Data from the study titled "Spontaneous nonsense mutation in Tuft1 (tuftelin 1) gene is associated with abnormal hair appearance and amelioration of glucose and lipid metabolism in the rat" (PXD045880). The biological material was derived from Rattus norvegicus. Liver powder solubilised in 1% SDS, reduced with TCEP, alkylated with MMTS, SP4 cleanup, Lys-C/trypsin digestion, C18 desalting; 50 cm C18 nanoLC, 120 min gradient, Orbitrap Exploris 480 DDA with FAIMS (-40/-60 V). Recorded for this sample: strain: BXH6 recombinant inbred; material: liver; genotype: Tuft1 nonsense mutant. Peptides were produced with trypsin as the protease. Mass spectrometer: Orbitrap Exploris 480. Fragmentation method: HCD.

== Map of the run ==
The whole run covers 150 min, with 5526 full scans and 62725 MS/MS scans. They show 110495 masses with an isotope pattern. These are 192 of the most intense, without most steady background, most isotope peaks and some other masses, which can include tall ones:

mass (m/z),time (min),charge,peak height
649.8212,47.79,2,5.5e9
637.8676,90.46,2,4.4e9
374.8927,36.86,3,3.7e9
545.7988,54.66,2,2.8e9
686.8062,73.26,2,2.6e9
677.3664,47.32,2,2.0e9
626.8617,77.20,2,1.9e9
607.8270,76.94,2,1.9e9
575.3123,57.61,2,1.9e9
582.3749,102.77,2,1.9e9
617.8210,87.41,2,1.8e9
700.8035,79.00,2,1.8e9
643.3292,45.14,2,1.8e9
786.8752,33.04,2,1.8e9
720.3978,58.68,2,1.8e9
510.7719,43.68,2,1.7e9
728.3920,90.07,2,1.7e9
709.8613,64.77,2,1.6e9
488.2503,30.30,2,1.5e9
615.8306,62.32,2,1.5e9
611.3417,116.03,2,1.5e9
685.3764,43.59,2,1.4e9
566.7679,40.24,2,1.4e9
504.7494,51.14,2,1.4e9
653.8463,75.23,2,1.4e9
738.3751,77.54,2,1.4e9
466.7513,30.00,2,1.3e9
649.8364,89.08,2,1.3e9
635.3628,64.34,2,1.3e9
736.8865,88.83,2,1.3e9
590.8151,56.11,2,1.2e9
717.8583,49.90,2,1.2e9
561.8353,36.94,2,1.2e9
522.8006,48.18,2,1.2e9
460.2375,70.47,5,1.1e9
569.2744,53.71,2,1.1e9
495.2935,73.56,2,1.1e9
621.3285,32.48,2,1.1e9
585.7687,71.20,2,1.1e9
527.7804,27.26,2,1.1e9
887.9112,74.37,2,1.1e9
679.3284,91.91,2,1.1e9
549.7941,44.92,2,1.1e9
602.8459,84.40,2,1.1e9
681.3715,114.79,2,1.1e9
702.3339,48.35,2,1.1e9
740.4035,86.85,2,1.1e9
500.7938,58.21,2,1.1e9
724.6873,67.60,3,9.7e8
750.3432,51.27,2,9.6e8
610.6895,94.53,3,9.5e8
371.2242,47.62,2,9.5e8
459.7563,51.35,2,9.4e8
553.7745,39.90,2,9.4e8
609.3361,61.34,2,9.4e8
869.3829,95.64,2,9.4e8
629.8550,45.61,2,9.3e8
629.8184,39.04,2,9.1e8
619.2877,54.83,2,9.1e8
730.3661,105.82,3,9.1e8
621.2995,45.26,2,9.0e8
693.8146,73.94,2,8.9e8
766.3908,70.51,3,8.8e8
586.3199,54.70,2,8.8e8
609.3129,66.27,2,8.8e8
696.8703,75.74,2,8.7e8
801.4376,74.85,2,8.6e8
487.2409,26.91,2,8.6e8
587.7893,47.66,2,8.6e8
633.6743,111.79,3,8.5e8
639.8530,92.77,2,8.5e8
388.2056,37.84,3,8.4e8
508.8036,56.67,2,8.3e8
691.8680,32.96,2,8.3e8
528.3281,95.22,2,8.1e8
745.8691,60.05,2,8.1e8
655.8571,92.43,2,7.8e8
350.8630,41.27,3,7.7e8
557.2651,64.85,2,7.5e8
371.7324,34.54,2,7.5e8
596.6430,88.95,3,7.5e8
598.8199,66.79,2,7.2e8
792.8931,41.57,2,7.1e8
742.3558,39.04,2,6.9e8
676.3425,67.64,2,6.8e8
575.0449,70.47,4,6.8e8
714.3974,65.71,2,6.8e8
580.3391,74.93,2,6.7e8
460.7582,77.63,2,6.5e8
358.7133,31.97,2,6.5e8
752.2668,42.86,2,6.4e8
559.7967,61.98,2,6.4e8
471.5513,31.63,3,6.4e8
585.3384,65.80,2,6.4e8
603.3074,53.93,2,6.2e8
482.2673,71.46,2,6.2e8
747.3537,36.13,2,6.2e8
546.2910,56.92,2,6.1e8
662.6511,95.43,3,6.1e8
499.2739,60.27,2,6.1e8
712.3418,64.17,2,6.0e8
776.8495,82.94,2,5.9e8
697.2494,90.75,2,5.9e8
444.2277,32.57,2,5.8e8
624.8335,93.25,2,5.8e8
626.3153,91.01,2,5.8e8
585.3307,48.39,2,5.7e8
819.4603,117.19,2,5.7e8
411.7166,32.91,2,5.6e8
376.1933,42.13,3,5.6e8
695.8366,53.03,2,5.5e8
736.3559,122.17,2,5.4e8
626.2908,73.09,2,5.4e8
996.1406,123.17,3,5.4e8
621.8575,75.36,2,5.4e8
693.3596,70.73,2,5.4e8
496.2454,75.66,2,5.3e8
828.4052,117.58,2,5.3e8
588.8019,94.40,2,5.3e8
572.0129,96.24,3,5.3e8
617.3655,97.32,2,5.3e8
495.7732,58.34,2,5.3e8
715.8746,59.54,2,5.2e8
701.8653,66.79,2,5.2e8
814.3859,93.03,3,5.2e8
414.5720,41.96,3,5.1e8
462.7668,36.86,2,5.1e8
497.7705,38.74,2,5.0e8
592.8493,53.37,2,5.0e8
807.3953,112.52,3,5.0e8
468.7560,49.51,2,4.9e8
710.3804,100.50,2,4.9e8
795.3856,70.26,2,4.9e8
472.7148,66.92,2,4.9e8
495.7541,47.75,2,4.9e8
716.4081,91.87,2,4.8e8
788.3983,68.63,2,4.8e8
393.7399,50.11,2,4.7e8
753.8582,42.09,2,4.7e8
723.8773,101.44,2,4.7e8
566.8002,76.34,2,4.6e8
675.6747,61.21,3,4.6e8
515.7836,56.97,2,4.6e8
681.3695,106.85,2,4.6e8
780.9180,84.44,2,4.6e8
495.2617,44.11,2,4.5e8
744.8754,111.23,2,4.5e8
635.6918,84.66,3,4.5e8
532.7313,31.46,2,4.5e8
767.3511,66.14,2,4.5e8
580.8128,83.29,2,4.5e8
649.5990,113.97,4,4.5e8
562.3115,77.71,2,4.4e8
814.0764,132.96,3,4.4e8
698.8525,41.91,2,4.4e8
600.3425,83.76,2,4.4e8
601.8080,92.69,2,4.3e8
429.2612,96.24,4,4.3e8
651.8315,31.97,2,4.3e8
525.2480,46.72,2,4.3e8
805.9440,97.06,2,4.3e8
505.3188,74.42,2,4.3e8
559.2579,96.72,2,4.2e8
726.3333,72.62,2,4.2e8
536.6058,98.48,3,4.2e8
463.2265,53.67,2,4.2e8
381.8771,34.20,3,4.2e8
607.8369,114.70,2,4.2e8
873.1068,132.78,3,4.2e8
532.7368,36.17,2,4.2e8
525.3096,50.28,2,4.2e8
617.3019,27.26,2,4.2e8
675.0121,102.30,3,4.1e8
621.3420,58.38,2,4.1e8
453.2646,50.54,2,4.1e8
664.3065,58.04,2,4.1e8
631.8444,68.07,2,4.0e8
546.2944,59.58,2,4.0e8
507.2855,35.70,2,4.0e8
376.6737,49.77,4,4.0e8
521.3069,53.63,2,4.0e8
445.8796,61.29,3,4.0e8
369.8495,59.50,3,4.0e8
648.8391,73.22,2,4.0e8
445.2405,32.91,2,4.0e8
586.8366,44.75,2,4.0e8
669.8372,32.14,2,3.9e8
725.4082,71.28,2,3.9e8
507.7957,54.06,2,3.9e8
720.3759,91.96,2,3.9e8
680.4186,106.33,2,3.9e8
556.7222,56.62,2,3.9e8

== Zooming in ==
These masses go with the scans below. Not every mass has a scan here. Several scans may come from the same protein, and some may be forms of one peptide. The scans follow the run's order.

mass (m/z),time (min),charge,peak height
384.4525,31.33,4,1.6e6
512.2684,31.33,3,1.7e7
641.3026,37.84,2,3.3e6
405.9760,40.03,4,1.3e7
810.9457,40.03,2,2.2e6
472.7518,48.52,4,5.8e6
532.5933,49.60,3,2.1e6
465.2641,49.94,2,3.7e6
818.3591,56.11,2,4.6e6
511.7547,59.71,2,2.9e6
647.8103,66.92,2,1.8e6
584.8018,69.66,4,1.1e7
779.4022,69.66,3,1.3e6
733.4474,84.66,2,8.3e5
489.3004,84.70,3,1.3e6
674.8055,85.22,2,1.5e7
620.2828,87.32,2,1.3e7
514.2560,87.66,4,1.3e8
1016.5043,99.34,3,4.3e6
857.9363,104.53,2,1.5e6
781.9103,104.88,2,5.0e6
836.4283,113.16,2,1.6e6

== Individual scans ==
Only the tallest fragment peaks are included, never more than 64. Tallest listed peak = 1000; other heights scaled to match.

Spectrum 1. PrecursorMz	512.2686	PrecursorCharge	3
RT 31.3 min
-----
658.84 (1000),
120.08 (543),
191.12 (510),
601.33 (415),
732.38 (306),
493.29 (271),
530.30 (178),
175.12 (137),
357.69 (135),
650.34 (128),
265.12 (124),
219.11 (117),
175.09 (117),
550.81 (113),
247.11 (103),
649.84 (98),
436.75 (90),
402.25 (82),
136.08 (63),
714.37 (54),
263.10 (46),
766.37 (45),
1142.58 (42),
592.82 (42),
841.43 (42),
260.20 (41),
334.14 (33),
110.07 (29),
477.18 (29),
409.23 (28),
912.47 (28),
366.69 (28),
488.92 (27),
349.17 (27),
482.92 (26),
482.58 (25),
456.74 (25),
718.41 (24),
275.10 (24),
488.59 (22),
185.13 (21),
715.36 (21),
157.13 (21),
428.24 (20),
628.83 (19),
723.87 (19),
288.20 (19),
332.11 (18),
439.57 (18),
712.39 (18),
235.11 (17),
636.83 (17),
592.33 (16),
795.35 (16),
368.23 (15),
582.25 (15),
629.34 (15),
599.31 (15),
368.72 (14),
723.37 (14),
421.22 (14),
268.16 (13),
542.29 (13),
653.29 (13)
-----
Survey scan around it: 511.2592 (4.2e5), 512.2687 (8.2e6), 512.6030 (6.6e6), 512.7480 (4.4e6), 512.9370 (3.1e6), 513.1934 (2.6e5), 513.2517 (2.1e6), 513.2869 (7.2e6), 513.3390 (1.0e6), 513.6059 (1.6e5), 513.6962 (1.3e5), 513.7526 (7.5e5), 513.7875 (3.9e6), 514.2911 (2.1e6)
Ion assignments: y(1) = 175.12 | y(3) = 409.23 | y(7)(2+) = 436.75 | y(8)(2+) = 493.29 | y(9)(2+) = 550.81 | y(10)(2+) = 601.33 | y(11)(2+) = 658.84 | y(11)(3+) = 439.57 | y(12)(2+) = 732.38 | y(12)(3+) = 488.59 | b(2) = 219.11 | b(3) = 334.14 | y(6)-NH3 = 718.41 | y(7)-NH3(2+) = 428.24 | y(9)-NH3(2+) = 542.29 | y(10)-H2O(2+) = 592.33 | y(10)-NH3(2+) = 592.82 | y(11)-H2O(2+) = 649.84 | y(11)-NH3(2+) = 650.34 | y(12)-H2O(2+) = 723.37 | a(2) = 191.12 | int. FD-CO = 235.11 | int. FD = 263.10 | int. DTD = 332.11 | imm(H) = 110.07 | imm(F) = 120.08 | y(12)(3+) isotope = 488.92 | y(12)-H2O(2+) isotope = 723.87
Interpretation: AFDTDIHAVRPHR - high

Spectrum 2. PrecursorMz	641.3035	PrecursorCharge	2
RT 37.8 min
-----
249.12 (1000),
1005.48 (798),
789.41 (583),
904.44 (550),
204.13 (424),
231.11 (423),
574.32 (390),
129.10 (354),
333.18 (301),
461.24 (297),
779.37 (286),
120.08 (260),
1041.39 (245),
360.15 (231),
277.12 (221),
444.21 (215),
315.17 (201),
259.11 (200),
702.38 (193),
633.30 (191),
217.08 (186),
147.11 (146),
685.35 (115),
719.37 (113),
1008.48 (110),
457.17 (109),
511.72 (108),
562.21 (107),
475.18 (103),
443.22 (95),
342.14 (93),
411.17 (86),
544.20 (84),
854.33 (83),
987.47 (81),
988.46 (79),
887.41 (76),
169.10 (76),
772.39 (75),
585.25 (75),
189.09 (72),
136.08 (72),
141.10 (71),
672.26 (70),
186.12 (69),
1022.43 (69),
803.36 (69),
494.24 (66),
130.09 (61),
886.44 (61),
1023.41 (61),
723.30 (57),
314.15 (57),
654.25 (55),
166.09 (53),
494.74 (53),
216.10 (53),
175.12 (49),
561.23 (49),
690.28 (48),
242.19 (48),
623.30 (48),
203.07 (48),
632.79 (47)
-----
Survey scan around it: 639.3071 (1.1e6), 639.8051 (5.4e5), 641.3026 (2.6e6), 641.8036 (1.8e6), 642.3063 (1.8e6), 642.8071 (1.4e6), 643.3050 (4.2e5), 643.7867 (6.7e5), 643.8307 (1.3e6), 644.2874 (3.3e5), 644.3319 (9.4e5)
Ion assignments: y(1) = 147.11 | y(2) = 204.13 | y(3) = 333.18 | y(4) = 461.24 | y(5) = 574.32 | y(6) = 702.38 | y(7) = 789.41 | y(8) = 904.44 | y(9) = 1005.48 | b(2) = 277.12 | y(1)-H2O = 129.10 | y(1)-NH3 = 130.09 | y(2)-H2O = 186.12 | y(3)-H2O = 315.17 | y(4)-H2O = 443.22 | y(4)-NH3 = 444.21 | y(6)-NH3 = 685.35 | y(7)-NH3 = 772.39 | y(8)-NH3 = 887.41 | y(9)-H2O = 987.47 | y(9)-NH3 = 988.46 | y(9)-H2O(2+) = 494.24 | y(9)-NH3(2+) = 494.74 | b(2)-H2O = 259.11 | b(3)-H2O = 360.15 | b(4)-H2O = 475.18 | b(5)-H2O = 562.21 | b(6)-H2O = 690.28 | b(7)-H2O = 803.36 | a(2) = 249.12 | precursor-NH3(2+) = 632.79 | int. TD-CO = 189.09 | int. DS = 203.07 | int. SQ = 216.10 | int. TD = 217.08 | imm(F) = 120.08
Interpretation: EFTDSQLQEGK - high

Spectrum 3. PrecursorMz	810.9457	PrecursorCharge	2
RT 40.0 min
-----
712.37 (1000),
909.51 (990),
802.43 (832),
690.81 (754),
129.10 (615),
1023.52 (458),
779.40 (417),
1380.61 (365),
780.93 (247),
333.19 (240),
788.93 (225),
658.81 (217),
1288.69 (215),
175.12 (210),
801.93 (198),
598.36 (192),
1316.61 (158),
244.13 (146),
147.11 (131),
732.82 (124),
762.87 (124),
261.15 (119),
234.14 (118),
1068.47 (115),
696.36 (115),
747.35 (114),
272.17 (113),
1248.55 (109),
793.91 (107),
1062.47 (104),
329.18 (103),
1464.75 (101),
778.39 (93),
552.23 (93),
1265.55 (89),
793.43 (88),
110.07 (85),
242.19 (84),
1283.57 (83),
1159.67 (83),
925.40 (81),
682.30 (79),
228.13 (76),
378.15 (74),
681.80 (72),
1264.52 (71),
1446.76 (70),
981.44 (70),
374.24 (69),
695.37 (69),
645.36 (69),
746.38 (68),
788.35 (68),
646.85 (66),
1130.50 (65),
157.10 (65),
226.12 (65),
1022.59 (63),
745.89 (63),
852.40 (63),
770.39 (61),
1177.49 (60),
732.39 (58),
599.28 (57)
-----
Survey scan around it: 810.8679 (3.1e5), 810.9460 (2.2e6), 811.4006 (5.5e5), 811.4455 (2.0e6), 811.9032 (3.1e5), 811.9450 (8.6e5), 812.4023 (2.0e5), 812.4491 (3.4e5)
Ion assignments: y(1) = 175.12 | y(3) = 333.19 | y(5) = 599.28 | y(6) = 712.37 | y(9) = 1023.52 | y(11)(2+) = 646.85 | b(2) = 228.13 | b(3) = 329.18 | b(5) = 598.36 | b(8) = 909.51 | b(9) = 1022.59 | b(10) = 1159.67 | b(11) = 1288.69 | b(12)(2+) = 695.37 | b(13) = 1446.76 | y(13)-NH3(2+) = 745.89 | precursor-H2O(2+) = 801.93 | precursor-NH3(2+) = 802.43 | imm(H) = 110.07
Interpretation: INTLRPVDLHETGR - high

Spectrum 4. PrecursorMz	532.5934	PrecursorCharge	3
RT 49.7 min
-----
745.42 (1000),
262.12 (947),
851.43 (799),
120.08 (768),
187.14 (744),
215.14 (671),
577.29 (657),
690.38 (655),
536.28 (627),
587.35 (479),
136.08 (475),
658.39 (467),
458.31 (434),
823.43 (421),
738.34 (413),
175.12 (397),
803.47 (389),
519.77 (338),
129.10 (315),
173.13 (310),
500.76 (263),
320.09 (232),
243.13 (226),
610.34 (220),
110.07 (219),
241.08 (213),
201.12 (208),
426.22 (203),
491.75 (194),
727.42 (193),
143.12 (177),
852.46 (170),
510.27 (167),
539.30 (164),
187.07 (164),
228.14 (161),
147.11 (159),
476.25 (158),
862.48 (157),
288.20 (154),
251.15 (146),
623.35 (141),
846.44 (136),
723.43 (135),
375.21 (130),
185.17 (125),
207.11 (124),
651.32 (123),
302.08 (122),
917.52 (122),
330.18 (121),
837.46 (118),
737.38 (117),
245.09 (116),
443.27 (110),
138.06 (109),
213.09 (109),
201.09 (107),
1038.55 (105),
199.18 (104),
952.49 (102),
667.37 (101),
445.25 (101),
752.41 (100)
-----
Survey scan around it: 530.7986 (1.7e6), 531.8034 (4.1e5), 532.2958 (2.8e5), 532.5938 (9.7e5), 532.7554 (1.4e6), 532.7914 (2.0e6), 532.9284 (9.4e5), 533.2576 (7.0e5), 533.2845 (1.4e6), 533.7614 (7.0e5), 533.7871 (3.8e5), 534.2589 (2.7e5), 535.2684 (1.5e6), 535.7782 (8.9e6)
Ion assignments: y(1) = 175.12 | y(3) = 426.22 | y(4) = 539.30 | y(5) = 610.34 | y(6) = 723.43 | y(7) = 852.46 | y(9) = 1038.55 | y(9)(2+) = 519.77 | b(2)-H2O = 241.08 | imm(H) = 110.07
Interpretation: EEEGIGEELAIHNR - fairly high

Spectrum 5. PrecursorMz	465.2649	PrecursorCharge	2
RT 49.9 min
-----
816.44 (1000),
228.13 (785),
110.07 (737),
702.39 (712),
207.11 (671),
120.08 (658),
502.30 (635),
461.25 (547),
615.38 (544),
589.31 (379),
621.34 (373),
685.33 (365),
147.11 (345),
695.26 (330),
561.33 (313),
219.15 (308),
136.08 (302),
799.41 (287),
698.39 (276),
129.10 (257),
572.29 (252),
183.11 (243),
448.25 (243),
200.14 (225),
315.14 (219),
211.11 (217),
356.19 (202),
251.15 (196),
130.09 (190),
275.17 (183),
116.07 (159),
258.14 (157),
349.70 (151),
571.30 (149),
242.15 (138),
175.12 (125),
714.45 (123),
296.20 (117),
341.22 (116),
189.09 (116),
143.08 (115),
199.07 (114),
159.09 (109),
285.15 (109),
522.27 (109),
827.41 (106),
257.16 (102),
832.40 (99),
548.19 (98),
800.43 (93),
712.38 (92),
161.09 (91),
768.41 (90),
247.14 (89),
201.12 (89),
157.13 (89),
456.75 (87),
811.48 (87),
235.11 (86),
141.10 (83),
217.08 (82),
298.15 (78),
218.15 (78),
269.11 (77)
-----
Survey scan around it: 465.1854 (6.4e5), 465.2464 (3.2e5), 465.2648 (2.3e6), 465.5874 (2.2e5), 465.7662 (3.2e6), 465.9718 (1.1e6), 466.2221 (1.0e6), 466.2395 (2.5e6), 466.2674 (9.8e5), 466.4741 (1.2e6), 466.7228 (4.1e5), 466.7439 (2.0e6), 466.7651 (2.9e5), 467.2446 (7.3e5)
Ion assignments: y(1) = 147.11 | y(2) = 275.17 | y(3) = 461.25 | y(4) = 589.31 | y(5) = 702.39 | y(6) = 816.44 | b(2) = 228.13 | b(3) = 341.22 | y(1)-H2O = 129.10 | y(1)-NH3 = 130.09 | y(2)-H2O = 257.16 | y(2)-NH3 = 258.14 | y(4)-H2O = 571.30 | y(4)-NH3 = 572.29 | y(6)-NH3 = 799.41 | b(2)-NH3 = 211.11 | a(2) = 200.14 | precursor-NH3(2+) = 456.75 | int. NIQ = 356.19 | imm(W) = 159.09
Interpretation: INIQWQK - high

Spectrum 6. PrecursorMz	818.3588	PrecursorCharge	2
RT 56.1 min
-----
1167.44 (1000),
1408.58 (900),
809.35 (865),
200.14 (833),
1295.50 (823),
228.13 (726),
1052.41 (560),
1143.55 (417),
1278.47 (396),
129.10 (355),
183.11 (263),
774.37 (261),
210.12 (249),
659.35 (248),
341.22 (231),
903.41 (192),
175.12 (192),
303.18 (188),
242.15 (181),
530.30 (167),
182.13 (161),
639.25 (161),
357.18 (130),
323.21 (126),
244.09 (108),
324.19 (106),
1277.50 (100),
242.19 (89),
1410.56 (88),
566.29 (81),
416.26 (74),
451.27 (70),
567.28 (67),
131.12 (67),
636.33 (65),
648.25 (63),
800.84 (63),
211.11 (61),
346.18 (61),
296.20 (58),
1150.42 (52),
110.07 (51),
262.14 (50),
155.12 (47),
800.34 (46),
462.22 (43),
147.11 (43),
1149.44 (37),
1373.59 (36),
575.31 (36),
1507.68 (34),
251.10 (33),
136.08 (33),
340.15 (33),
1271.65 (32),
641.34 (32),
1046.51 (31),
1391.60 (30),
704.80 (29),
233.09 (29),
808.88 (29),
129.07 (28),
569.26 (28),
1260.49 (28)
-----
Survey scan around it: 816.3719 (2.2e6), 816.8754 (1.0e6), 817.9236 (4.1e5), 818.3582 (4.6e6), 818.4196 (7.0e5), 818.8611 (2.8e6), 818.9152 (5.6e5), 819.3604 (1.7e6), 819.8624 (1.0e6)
Ion assignments: y(1) = 175.12 | y(2) = 303.18 | y(3) = 416.26 | y(4) = 530.30 | y(5) = 659.35 | y(6) = 774.37 | y(7) = 903.41 | y(8) = 1052.41 | y(9) = 1167.44 | y(10) = 1295.50 | y(10)(2+) = 648.25 | y(11) = 1408.58 | y(11)(2+) = 704.80 | b(2) = 228.13 | b(3) = 341.22 | y(5)-H2O = 641.34 | y(10)-H2O = 1277.50 | y(10)-NH3 = 1278.47 | y(10)-H2O(2+) = 639.25 | b(2)-H2O = 210.12 | b(2)-NH3 = 211.11 | b(3)-H2O = 323.21 | b(3)-NH3 = 324.19 | b(4)-H2O = 451.27 | b(5)-H2O = 566.29 | b(5)-NH3 = 567.28 | a(2) = 200.14 | precursor-H2O(2+) = 809.35 | int. IQ = 242.15 | int. QD = 244.09 | int. IQD = 357.18
Interpretation: QVIQDC[Methylthio]EDENIQR - high

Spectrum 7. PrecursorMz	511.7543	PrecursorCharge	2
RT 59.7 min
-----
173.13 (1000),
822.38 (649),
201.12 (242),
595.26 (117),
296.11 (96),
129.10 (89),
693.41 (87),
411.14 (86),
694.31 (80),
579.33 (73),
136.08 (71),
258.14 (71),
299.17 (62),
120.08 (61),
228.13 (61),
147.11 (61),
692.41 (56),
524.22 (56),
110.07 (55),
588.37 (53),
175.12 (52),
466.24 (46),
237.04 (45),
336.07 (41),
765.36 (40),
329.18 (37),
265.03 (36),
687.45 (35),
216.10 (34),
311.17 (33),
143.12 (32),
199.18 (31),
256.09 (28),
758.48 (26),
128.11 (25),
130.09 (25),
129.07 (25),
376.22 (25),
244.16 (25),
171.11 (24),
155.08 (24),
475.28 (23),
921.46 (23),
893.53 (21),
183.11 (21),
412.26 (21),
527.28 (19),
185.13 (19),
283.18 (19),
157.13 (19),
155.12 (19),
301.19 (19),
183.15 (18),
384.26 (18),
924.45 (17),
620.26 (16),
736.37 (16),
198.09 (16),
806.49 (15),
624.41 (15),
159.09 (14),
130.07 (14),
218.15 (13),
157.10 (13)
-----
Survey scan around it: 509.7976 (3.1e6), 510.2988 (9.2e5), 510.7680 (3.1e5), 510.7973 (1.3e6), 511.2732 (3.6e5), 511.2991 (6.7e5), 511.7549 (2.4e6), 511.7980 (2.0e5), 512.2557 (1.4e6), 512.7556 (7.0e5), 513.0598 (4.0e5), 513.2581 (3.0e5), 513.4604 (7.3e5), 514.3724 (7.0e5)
Ion assignments: y(1) = 147.11 | y(3) = 376.22 | y(4) = 475.28 | y(5) = 588.37 | y(7) = 758.48 | b(2) = 265.03 | b(3) = 336.07 | y(1)-H2O = 129.10 | y(1)-NH3 = 130.09 | y(2)-NH3 = 258.14 | a(2) = 237.04
Interpretation: DC[Methylthio]AVIVTQK - fairly high
Apparently also in the isolation window: GASLLLYQR (2+, m/z 510.80): b(2) = 129.07 | y(1) = 175.12 | b(3) = 216.10 | b(4) = 329.18 | y(3) = 466.24 | y(4) = 579.33 | y(5) = 692.41

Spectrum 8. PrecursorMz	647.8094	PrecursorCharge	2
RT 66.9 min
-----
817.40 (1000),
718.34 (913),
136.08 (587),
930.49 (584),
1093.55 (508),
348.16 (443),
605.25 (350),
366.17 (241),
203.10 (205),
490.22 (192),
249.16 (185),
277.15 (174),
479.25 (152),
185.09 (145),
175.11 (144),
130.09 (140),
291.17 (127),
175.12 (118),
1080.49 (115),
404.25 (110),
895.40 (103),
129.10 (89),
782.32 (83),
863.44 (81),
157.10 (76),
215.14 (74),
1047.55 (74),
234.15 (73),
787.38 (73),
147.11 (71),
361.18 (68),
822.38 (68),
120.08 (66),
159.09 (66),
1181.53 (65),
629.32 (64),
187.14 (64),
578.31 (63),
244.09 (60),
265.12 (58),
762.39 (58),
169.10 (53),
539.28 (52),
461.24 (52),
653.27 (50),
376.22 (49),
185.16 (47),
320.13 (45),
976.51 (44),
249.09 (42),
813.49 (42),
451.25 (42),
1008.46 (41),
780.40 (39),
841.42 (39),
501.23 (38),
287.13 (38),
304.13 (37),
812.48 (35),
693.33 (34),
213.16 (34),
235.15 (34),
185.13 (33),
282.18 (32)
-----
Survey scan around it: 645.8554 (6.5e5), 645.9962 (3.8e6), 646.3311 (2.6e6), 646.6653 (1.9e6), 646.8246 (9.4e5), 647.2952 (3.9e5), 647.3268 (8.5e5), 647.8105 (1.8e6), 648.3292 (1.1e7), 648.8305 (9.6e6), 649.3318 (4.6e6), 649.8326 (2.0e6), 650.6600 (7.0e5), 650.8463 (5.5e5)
Ion assignments: y(1) = 175.12 | y(5) = 653.27 | y(6) = 782.32 | y(7) = 895.40 | y(9) = 1080.49 | y(10) = 1181.53 | b(2) = 215.14 | a(2) = 187.14
Interpretation: ITGQLESLEC[Methylthio]R - fairly high

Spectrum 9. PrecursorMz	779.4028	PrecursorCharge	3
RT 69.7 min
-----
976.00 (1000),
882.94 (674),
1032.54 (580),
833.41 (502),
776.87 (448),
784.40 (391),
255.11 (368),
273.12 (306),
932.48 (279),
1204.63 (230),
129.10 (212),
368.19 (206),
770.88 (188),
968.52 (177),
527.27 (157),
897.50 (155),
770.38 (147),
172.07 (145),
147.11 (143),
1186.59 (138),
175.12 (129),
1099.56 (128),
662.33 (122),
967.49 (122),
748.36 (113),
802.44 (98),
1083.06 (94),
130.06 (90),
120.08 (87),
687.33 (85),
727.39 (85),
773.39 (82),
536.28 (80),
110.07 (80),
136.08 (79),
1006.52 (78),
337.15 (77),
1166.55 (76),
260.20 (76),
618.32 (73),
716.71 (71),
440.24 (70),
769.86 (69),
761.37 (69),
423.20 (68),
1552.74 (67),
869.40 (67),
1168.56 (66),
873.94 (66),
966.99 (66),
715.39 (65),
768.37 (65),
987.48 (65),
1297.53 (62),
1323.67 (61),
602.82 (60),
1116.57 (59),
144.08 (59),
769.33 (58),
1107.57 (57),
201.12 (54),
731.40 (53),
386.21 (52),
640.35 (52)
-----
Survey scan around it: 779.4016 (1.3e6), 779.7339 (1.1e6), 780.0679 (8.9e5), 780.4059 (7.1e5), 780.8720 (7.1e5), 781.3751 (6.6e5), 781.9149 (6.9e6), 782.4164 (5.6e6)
Ion assignments: y(1) = 175.12 | y(4) = 440.24 | y(5) = 527.27 | y(6) = 640.35 | y(7) = 727.39 | y(8) = 784.40 | y(9) = 897.50 | y(10) = 968.52 | y(11) = 1099.56 | y(12) = 1186.59 | y(13) = 1323.67 | y(13)(2+) = 662.33 | y(15)(2+) = 748.36 | y(16) = 1552.74 | y(16)(2+) = 776.87 | y(17)(2+) = 833.41 | y(18)(2+) = 882.94 | y(19)(2+) = 932.48 | y(20)(2+) = 976.00 | y(21)(2+) = 1032.54 | y(22)(2+) = 1083.06 | b(2) = 172.07 | b(3) = 273.12 | b(4) = 386.21 | y(18)-H2O(2+) = 873.94 | y(20)-H2O(2+) = 966.99 | y(20)-NH3(2+) = 967.49 | b(3)-H2O = 255.11 | b(4)-H2O = 368.19 | b(16)-NH3(2+) = 768.37 | a(2) = 144.08 | precursor-H2O(3+) = 773.39 | int. IS = 201.12 | imm(H) = 110.07
Interpretation: NGTISVVLGGDHSMAIGSISGHAR - high

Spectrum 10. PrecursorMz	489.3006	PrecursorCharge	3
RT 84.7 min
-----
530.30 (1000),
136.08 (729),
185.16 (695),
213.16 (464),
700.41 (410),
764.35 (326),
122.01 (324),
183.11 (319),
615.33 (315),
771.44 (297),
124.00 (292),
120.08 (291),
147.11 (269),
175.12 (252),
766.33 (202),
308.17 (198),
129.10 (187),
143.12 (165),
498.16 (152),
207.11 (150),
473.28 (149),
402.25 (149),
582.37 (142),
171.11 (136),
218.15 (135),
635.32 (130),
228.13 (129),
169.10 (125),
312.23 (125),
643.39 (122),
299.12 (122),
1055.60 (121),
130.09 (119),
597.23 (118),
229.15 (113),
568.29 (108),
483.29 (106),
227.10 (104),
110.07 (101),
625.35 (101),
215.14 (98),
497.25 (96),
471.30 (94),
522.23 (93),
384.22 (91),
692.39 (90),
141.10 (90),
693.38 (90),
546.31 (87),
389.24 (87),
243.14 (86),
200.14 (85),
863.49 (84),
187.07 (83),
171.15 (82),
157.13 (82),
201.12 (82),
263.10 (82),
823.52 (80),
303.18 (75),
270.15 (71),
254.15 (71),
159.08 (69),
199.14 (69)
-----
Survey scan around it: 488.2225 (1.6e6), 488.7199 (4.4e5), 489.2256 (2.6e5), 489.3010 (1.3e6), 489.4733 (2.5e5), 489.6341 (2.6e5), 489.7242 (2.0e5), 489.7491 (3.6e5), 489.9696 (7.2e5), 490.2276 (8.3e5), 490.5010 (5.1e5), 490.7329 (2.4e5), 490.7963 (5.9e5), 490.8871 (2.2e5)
Ion assignments: y(1) = 175.12 | y(2) = 303.18 | y(3) = 402.25 | y(4) = 473.28 | y(5) = 530.30 | y(6) = 643.39 | y(7) = 700.41 | y(8) = 771.44 | y(12) = 1055.60 | b(2) = 213.16 | b(3) = 312.23 | b(7) = 582.37 | b(10) = 823.52 | a(2) = 185.16 | precursor-H2O(3+) = 483.29 | int. GGI = 228.13
Interpretation: VLVVGGGIAGLGAVQR - high

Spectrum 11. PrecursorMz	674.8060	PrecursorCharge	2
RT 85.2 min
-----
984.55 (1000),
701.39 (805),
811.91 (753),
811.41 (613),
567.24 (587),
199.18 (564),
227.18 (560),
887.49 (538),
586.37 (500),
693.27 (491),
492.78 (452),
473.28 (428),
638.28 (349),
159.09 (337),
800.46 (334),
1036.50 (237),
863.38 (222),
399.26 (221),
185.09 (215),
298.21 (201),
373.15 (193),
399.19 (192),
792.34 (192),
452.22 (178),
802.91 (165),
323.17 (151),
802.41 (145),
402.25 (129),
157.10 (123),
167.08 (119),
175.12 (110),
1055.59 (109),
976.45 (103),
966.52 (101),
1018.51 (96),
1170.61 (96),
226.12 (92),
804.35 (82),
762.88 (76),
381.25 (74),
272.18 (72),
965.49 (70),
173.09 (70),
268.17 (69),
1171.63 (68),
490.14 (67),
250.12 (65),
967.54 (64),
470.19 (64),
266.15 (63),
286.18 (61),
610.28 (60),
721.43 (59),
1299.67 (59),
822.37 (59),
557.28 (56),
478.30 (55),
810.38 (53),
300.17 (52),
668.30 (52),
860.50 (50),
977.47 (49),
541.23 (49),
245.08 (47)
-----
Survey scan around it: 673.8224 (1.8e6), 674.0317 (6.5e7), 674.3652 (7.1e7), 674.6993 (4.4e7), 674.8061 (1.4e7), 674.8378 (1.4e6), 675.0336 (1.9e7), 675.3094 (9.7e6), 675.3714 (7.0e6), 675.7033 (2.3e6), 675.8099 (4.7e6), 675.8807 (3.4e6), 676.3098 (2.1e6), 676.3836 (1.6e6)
Ion assignments: y(6) = 693.27 | y(7) = 792.34 | y(8) = 863.38 | y(9) = 976.45 | b(3) = 373.15 | b(5) = 557.28 | imm(W) = 159.09
Interpretation: GEWLAVPC[Methylthio]QDGK - fairly high

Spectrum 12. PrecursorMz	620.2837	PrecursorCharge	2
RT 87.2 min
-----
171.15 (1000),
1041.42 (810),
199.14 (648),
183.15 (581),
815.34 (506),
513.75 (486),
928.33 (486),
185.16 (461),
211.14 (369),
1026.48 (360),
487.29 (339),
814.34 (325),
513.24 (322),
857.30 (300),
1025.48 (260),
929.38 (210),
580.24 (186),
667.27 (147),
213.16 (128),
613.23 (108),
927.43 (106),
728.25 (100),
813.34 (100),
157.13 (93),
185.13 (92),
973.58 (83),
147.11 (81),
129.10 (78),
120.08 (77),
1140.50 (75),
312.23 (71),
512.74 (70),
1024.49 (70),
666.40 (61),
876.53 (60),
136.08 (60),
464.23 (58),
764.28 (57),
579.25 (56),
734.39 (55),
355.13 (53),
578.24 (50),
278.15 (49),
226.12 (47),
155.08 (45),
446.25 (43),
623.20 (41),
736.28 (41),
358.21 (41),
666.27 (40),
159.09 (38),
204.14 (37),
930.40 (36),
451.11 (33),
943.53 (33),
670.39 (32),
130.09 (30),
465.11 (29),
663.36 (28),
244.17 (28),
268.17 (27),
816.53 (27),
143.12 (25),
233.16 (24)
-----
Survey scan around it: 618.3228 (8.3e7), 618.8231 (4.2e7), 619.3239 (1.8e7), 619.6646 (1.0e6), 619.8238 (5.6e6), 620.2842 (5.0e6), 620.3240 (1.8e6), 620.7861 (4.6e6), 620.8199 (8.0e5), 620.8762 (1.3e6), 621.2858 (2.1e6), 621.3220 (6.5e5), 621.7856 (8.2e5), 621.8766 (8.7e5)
Ion assignments: y(1) = 147.11 | y(2) = 278.15 | y(3) = 464.23 | y(4) = 613.23 | y(5) = 728.25 | y(6) = 857.30 | y(7) = 928.33 | y(8) = 1041.42 | y(9) = 1140.50 | b(2) = 199.14 | b(3) = 312.23 | y(1)-H2O = 129.10 | y(1)-NH3 = 130.09 | a(2) = 171.15 | int. DC[Methylthio]W = 451.11 | int. AEDC[Methylthio] = 465.11 | imm(W) = 159.09
Interpretation: VVLAEDC[Methylthio]WMK - high

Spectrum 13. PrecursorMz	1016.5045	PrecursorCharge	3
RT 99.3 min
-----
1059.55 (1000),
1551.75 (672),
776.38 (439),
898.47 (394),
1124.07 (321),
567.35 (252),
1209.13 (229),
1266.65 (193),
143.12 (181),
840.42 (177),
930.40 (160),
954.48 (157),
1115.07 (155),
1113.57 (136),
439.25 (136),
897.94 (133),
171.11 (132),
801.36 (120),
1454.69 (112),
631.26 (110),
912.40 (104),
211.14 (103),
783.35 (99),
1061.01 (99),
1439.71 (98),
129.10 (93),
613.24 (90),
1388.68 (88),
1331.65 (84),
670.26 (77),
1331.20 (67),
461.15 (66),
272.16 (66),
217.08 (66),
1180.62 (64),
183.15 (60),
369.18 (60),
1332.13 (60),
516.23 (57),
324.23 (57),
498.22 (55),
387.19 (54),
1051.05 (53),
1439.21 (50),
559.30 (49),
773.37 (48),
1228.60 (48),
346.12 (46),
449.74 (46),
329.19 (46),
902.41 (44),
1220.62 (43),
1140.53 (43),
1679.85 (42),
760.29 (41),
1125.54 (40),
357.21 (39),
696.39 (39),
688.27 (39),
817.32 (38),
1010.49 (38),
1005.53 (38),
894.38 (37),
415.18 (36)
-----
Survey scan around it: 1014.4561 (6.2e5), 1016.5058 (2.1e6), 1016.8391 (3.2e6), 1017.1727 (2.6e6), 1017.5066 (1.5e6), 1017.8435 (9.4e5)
Ion assignments: y(3) = 329.19 | y(5) = 559.30 | y(8) = 898.47 | y(8)(2+) = 449.74 | y(10) = 1113.57 | y(11) = 1228.60 | y(13) = 1454.69 | y(14) = 1551.75 | y(14)(2+) = 776.38 | y(15) = 1679.85 | y(15)(2+) = 840.42 | y(16)(2+) = 897.94 | y(17)(2+) = 954.48 | y(19)(2+) = 1059.55 | y(20)(2+) = 1124.07 | y(21)(2+) = 1180.62 | y(22)(2+) = 1209.13 | y(23)(2+) = 1266.65 | y(26)(2+) = 1439.21 | b(2) = 171.11 | b(3) = 272.16 | b(4) = 387.19 | b(5) = 516.23 | b(6) = 631.26 | b(7) = 688.27 | b(8) = 801.36 | b(9) = 930.40 | b(11) = 1140.53 | b(26)(2+) = 1388.68 | y(19)-NH3(2+) = 1051.05 | y(20)-H2O(2+) = 1115.07 | b(4)-H2O = 369.18 | b(5)-H2O = 498.22 | b(6)-H2O = 613.24 | b(7)-H2O = 670.26 | b(8)-H2O = 783.35 | b(9)-H2O = 912.40 | a(2) = 143.12 | a(8) = 773.37 | a(9) = 902.41 | precursor-H2O(3+) = 1010.49 | int. PI-CO = 183.15 | int. PI = 211.14 | int. TD = 217.08 | int. PII = 324.23 | int. TDE = 346.12 | int. IDK = 357.21 | int. EDGL = 415.18 | int. PIID = 439.25 | int. TDED = 461.15 | int. PIIDK = 567.35 | y(26)(2+) isotope = 1439.71
Interpretation: GLTDEDGLEPIIDKPPEDSQPLEMVGPR - high

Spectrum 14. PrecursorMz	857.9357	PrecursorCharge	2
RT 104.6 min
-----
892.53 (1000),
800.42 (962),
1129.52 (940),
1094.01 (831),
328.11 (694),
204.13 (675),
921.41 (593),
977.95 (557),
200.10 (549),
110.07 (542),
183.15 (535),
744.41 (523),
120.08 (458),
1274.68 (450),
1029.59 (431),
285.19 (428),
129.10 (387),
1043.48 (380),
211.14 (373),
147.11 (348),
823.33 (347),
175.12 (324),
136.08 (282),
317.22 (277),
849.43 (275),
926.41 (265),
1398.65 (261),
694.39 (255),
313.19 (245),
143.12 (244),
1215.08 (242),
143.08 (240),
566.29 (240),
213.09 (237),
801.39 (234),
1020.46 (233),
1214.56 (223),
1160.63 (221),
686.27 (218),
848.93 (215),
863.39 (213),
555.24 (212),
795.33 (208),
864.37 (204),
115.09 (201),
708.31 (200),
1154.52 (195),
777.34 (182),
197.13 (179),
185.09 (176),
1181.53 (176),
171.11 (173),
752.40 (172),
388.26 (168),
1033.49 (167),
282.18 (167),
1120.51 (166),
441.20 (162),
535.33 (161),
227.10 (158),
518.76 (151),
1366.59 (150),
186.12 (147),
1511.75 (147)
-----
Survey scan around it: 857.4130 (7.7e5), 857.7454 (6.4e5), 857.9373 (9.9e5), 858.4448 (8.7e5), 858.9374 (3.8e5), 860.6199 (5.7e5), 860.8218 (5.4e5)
Ion assignments: y(1) = 147.11 | y(2) = 204.13 | y(3) = 317.22 | y(4) = 388.26 | y(5) = 535.33 | y(8) = 892.53 | y(9) = 1029.59 | y(10) = 1160.63 | y(11) = 1274.68 | y(12)(2+) = 694.39 | y(14)(2+) = 800.42 | b(2) = 213.09 | b(3) = 328.11 | b(4) = 441.20 | b(5) = 555.24 | b(7) = 823.33 | b(12) = 1398.65 | b(13) = 1511.75 | y(1)-H2O = 129.10 | y(2)-H2O = 186.12 | a(2) = 185.09 | precursor-H2O(2+) = 848.93 | precursor-NH3(2+) = 849.43 | int. LG-CO = 143.12 | int. LG = 171.11 | int. PL-CO = 183.15 | int. PL = 211.14 | int. PDINMH = 708.31 | imm(H) = 110.07 | imm(F) = 120.08
Interpretation: DPDINMHPLFFALGK - high

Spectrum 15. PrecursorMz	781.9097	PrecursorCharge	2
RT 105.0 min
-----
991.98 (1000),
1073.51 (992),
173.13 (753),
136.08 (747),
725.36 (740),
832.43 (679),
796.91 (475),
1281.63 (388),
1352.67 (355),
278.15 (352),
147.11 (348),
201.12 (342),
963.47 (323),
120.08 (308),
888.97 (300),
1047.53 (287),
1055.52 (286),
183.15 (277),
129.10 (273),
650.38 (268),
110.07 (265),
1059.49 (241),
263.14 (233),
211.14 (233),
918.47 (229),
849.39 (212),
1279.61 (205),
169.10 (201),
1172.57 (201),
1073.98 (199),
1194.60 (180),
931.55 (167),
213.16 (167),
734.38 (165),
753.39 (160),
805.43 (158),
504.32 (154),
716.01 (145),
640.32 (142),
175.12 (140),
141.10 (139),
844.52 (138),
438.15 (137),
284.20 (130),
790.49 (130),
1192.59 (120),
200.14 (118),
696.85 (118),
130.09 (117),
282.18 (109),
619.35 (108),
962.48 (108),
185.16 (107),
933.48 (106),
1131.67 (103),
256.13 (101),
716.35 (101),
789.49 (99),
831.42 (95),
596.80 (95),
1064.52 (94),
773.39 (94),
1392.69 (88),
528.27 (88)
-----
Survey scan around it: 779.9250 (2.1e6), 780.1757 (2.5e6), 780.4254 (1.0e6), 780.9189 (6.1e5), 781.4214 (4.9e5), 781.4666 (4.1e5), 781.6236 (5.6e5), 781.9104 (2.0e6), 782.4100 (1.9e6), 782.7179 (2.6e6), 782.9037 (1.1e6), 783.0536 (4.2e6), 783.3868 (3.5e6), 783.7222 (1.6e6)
Ion assignments: y(1) = 147.11 | y(2) = 278.15 | y(4) = 504.32 | y(5) = 619.35 | y(6) = 805.43 | y(7) = 933.48 | y(8) = 1047.53 | y(9) = 1194.60 | y(10) = 1281.63 | y(11) = 1352.67 | y(12)(2+) = 725.36 | b(2) = 211.14 | b(3) = 282.18 | b(9) = 1059.49 | b(10) = 1172.57 | y(1)-H2O = 129.10 | y(1)-NH3 = 130.09 | a(2) = 183.15 | precursor-NH3(2+) = 773.39 | int. PAS = 256.13 | imm(F) = 120.08
Interpretation: LPASFNQWDLIMK - high

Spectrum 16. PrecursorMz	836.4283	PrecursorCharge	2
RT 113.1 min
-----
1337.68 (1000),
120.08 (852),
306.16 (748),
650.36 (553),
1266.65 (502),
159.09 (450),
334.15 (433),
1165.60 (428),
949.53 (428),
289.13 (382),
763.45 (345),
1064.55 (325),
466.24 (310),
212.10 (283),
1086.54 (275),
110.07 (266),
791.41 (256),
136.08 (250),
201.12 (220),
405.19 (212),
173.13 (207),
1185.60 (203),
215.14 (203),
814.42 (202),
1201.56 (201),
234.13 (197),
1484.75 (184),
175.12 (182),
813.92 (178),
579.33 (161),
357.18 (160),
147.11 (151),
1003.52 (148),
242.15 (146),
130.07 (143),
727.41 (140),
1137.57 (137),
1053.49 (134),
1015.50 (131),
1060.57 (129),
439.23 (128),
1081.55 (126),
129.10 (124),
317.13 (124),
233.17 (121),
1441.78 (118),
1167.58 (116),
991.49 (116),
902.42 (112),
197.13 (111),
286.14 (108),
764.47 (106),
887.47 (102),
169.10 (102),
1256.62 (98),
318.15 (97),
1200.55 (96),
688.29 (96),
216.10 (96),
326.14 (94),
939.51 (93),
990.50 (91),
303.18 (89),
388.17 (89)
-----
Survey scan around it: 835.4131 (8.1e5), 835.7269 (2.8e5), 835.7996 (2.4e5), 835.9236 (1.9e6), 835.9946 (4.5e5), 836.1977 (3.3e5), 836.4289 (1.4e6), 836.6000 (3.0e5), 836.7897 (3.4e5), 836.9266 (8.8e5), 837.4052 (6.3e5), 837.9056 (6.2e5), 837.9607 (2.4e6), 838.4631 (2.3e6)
Ion assignments: y(1) = 147.11 | y(6) = 688.29 | y(8) = 902.42 | y(9) = 1015.50 | y(10) = 1086.54 | y(11) = 1185.60 | y(12) = 1256.62 | b(2) = 201.12 | y(1)-H2O = 129.10 | y(11)-H2O = 1167.58 | a(2) = 173.13 | imm(F) = 120.08
Interpretation: TVNTAVALTLSC[Methylthio]FGTK - fairly high
Apparently also in the isolation window: WFATTDWIAIYQR (2+, m/z 835.92): y(1) = 175.12 | y(2) = 303.18 | b(2) = 334.15 | b(3) = 405.19 | y(3) = 466.24 | y(4) = 579.33 | y(5) = 650.36 | y(6) = 763.45 | y(7) = 949.53 | y(8) = 1064.55 | y(9) = 1165.60 | y(10) = 1266.65 | y(11) = 1337.68 | y(12) = 1484.75

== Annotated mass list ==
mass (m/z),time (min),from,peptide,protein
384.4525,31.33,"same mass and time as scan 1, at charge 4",AFDTDIHAVRPHR,Hal
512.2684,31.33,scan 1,AFDTDIHAVRPHR,Hal
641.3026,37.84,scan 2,EFTDSQLQEGK,Tagln
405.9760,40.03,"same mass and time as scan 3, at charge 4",INTLRPVDLHETGR,Nxpe4
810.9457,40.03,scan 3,INTLRPVDLHETGR,Nxpe4
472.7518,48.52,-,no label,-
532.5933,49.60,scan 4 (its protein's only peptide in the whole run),EEEGIGEELAIHNR,Cfdp1 (rests on one peptide)
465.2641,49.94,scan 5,INIQWQK,Nxpe4
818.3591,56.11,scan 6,QVIQDC[Methylthio]EDENIQR,Itga1
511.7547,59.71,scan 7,DC[Methylthio]AVIVTQK,Psma6
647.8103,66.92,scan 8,ITGQLESLEC[Methylthio]R,Macf1
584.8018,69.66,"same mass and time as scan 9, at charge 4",NGTISVVLGGDHSMAIGSISGHAR,Arg1
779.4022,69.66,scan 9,NGTISVVLGGDHSMAIGSISGHAR,Arg1
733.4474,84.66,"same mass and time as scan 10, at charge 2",VLVVGGGIAGLGAVQR,Paox
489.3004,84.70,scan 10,VLVVGGGIAGLGAVQR,Paox
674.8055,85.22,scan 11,GEWLAVPC[Methylthio]QDGK,Hal
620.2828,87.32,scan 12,VVLAEDC[Methylthio]WMK,Agmat
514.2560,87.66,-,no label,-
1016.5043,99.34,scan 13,GLTDEDGLEPIIDKPPEDSQPLEMVGPR,Itih1
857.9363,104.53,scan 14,DPDINMHPLFFALGK,Fads1
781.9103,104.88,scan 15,LPASFNQWDLIMK,Nxpe4
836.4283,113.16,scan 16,TVNTAVALTLSC[Methylthio]FGTK,Arg1

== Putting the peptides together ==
- Scans 1 and 11: 2 peptides of Histidine ammonia-lyase (Hal, P21213). These scans cover residues 10-21 and 347-359 of its 657 residues.
- Scans 3, 5 and 15: 3 peptides of NXPE family member 4 (Nxpe4, Q5XI89). These scans cover residues 38-50, 363-376 and 389-395 of its 542 residues.
- Scans 9 and 16: 2 peptides of Arginase-1 (Arg1, P07824). These scans cover residues 90-113 and 292-307 of its 323 residues.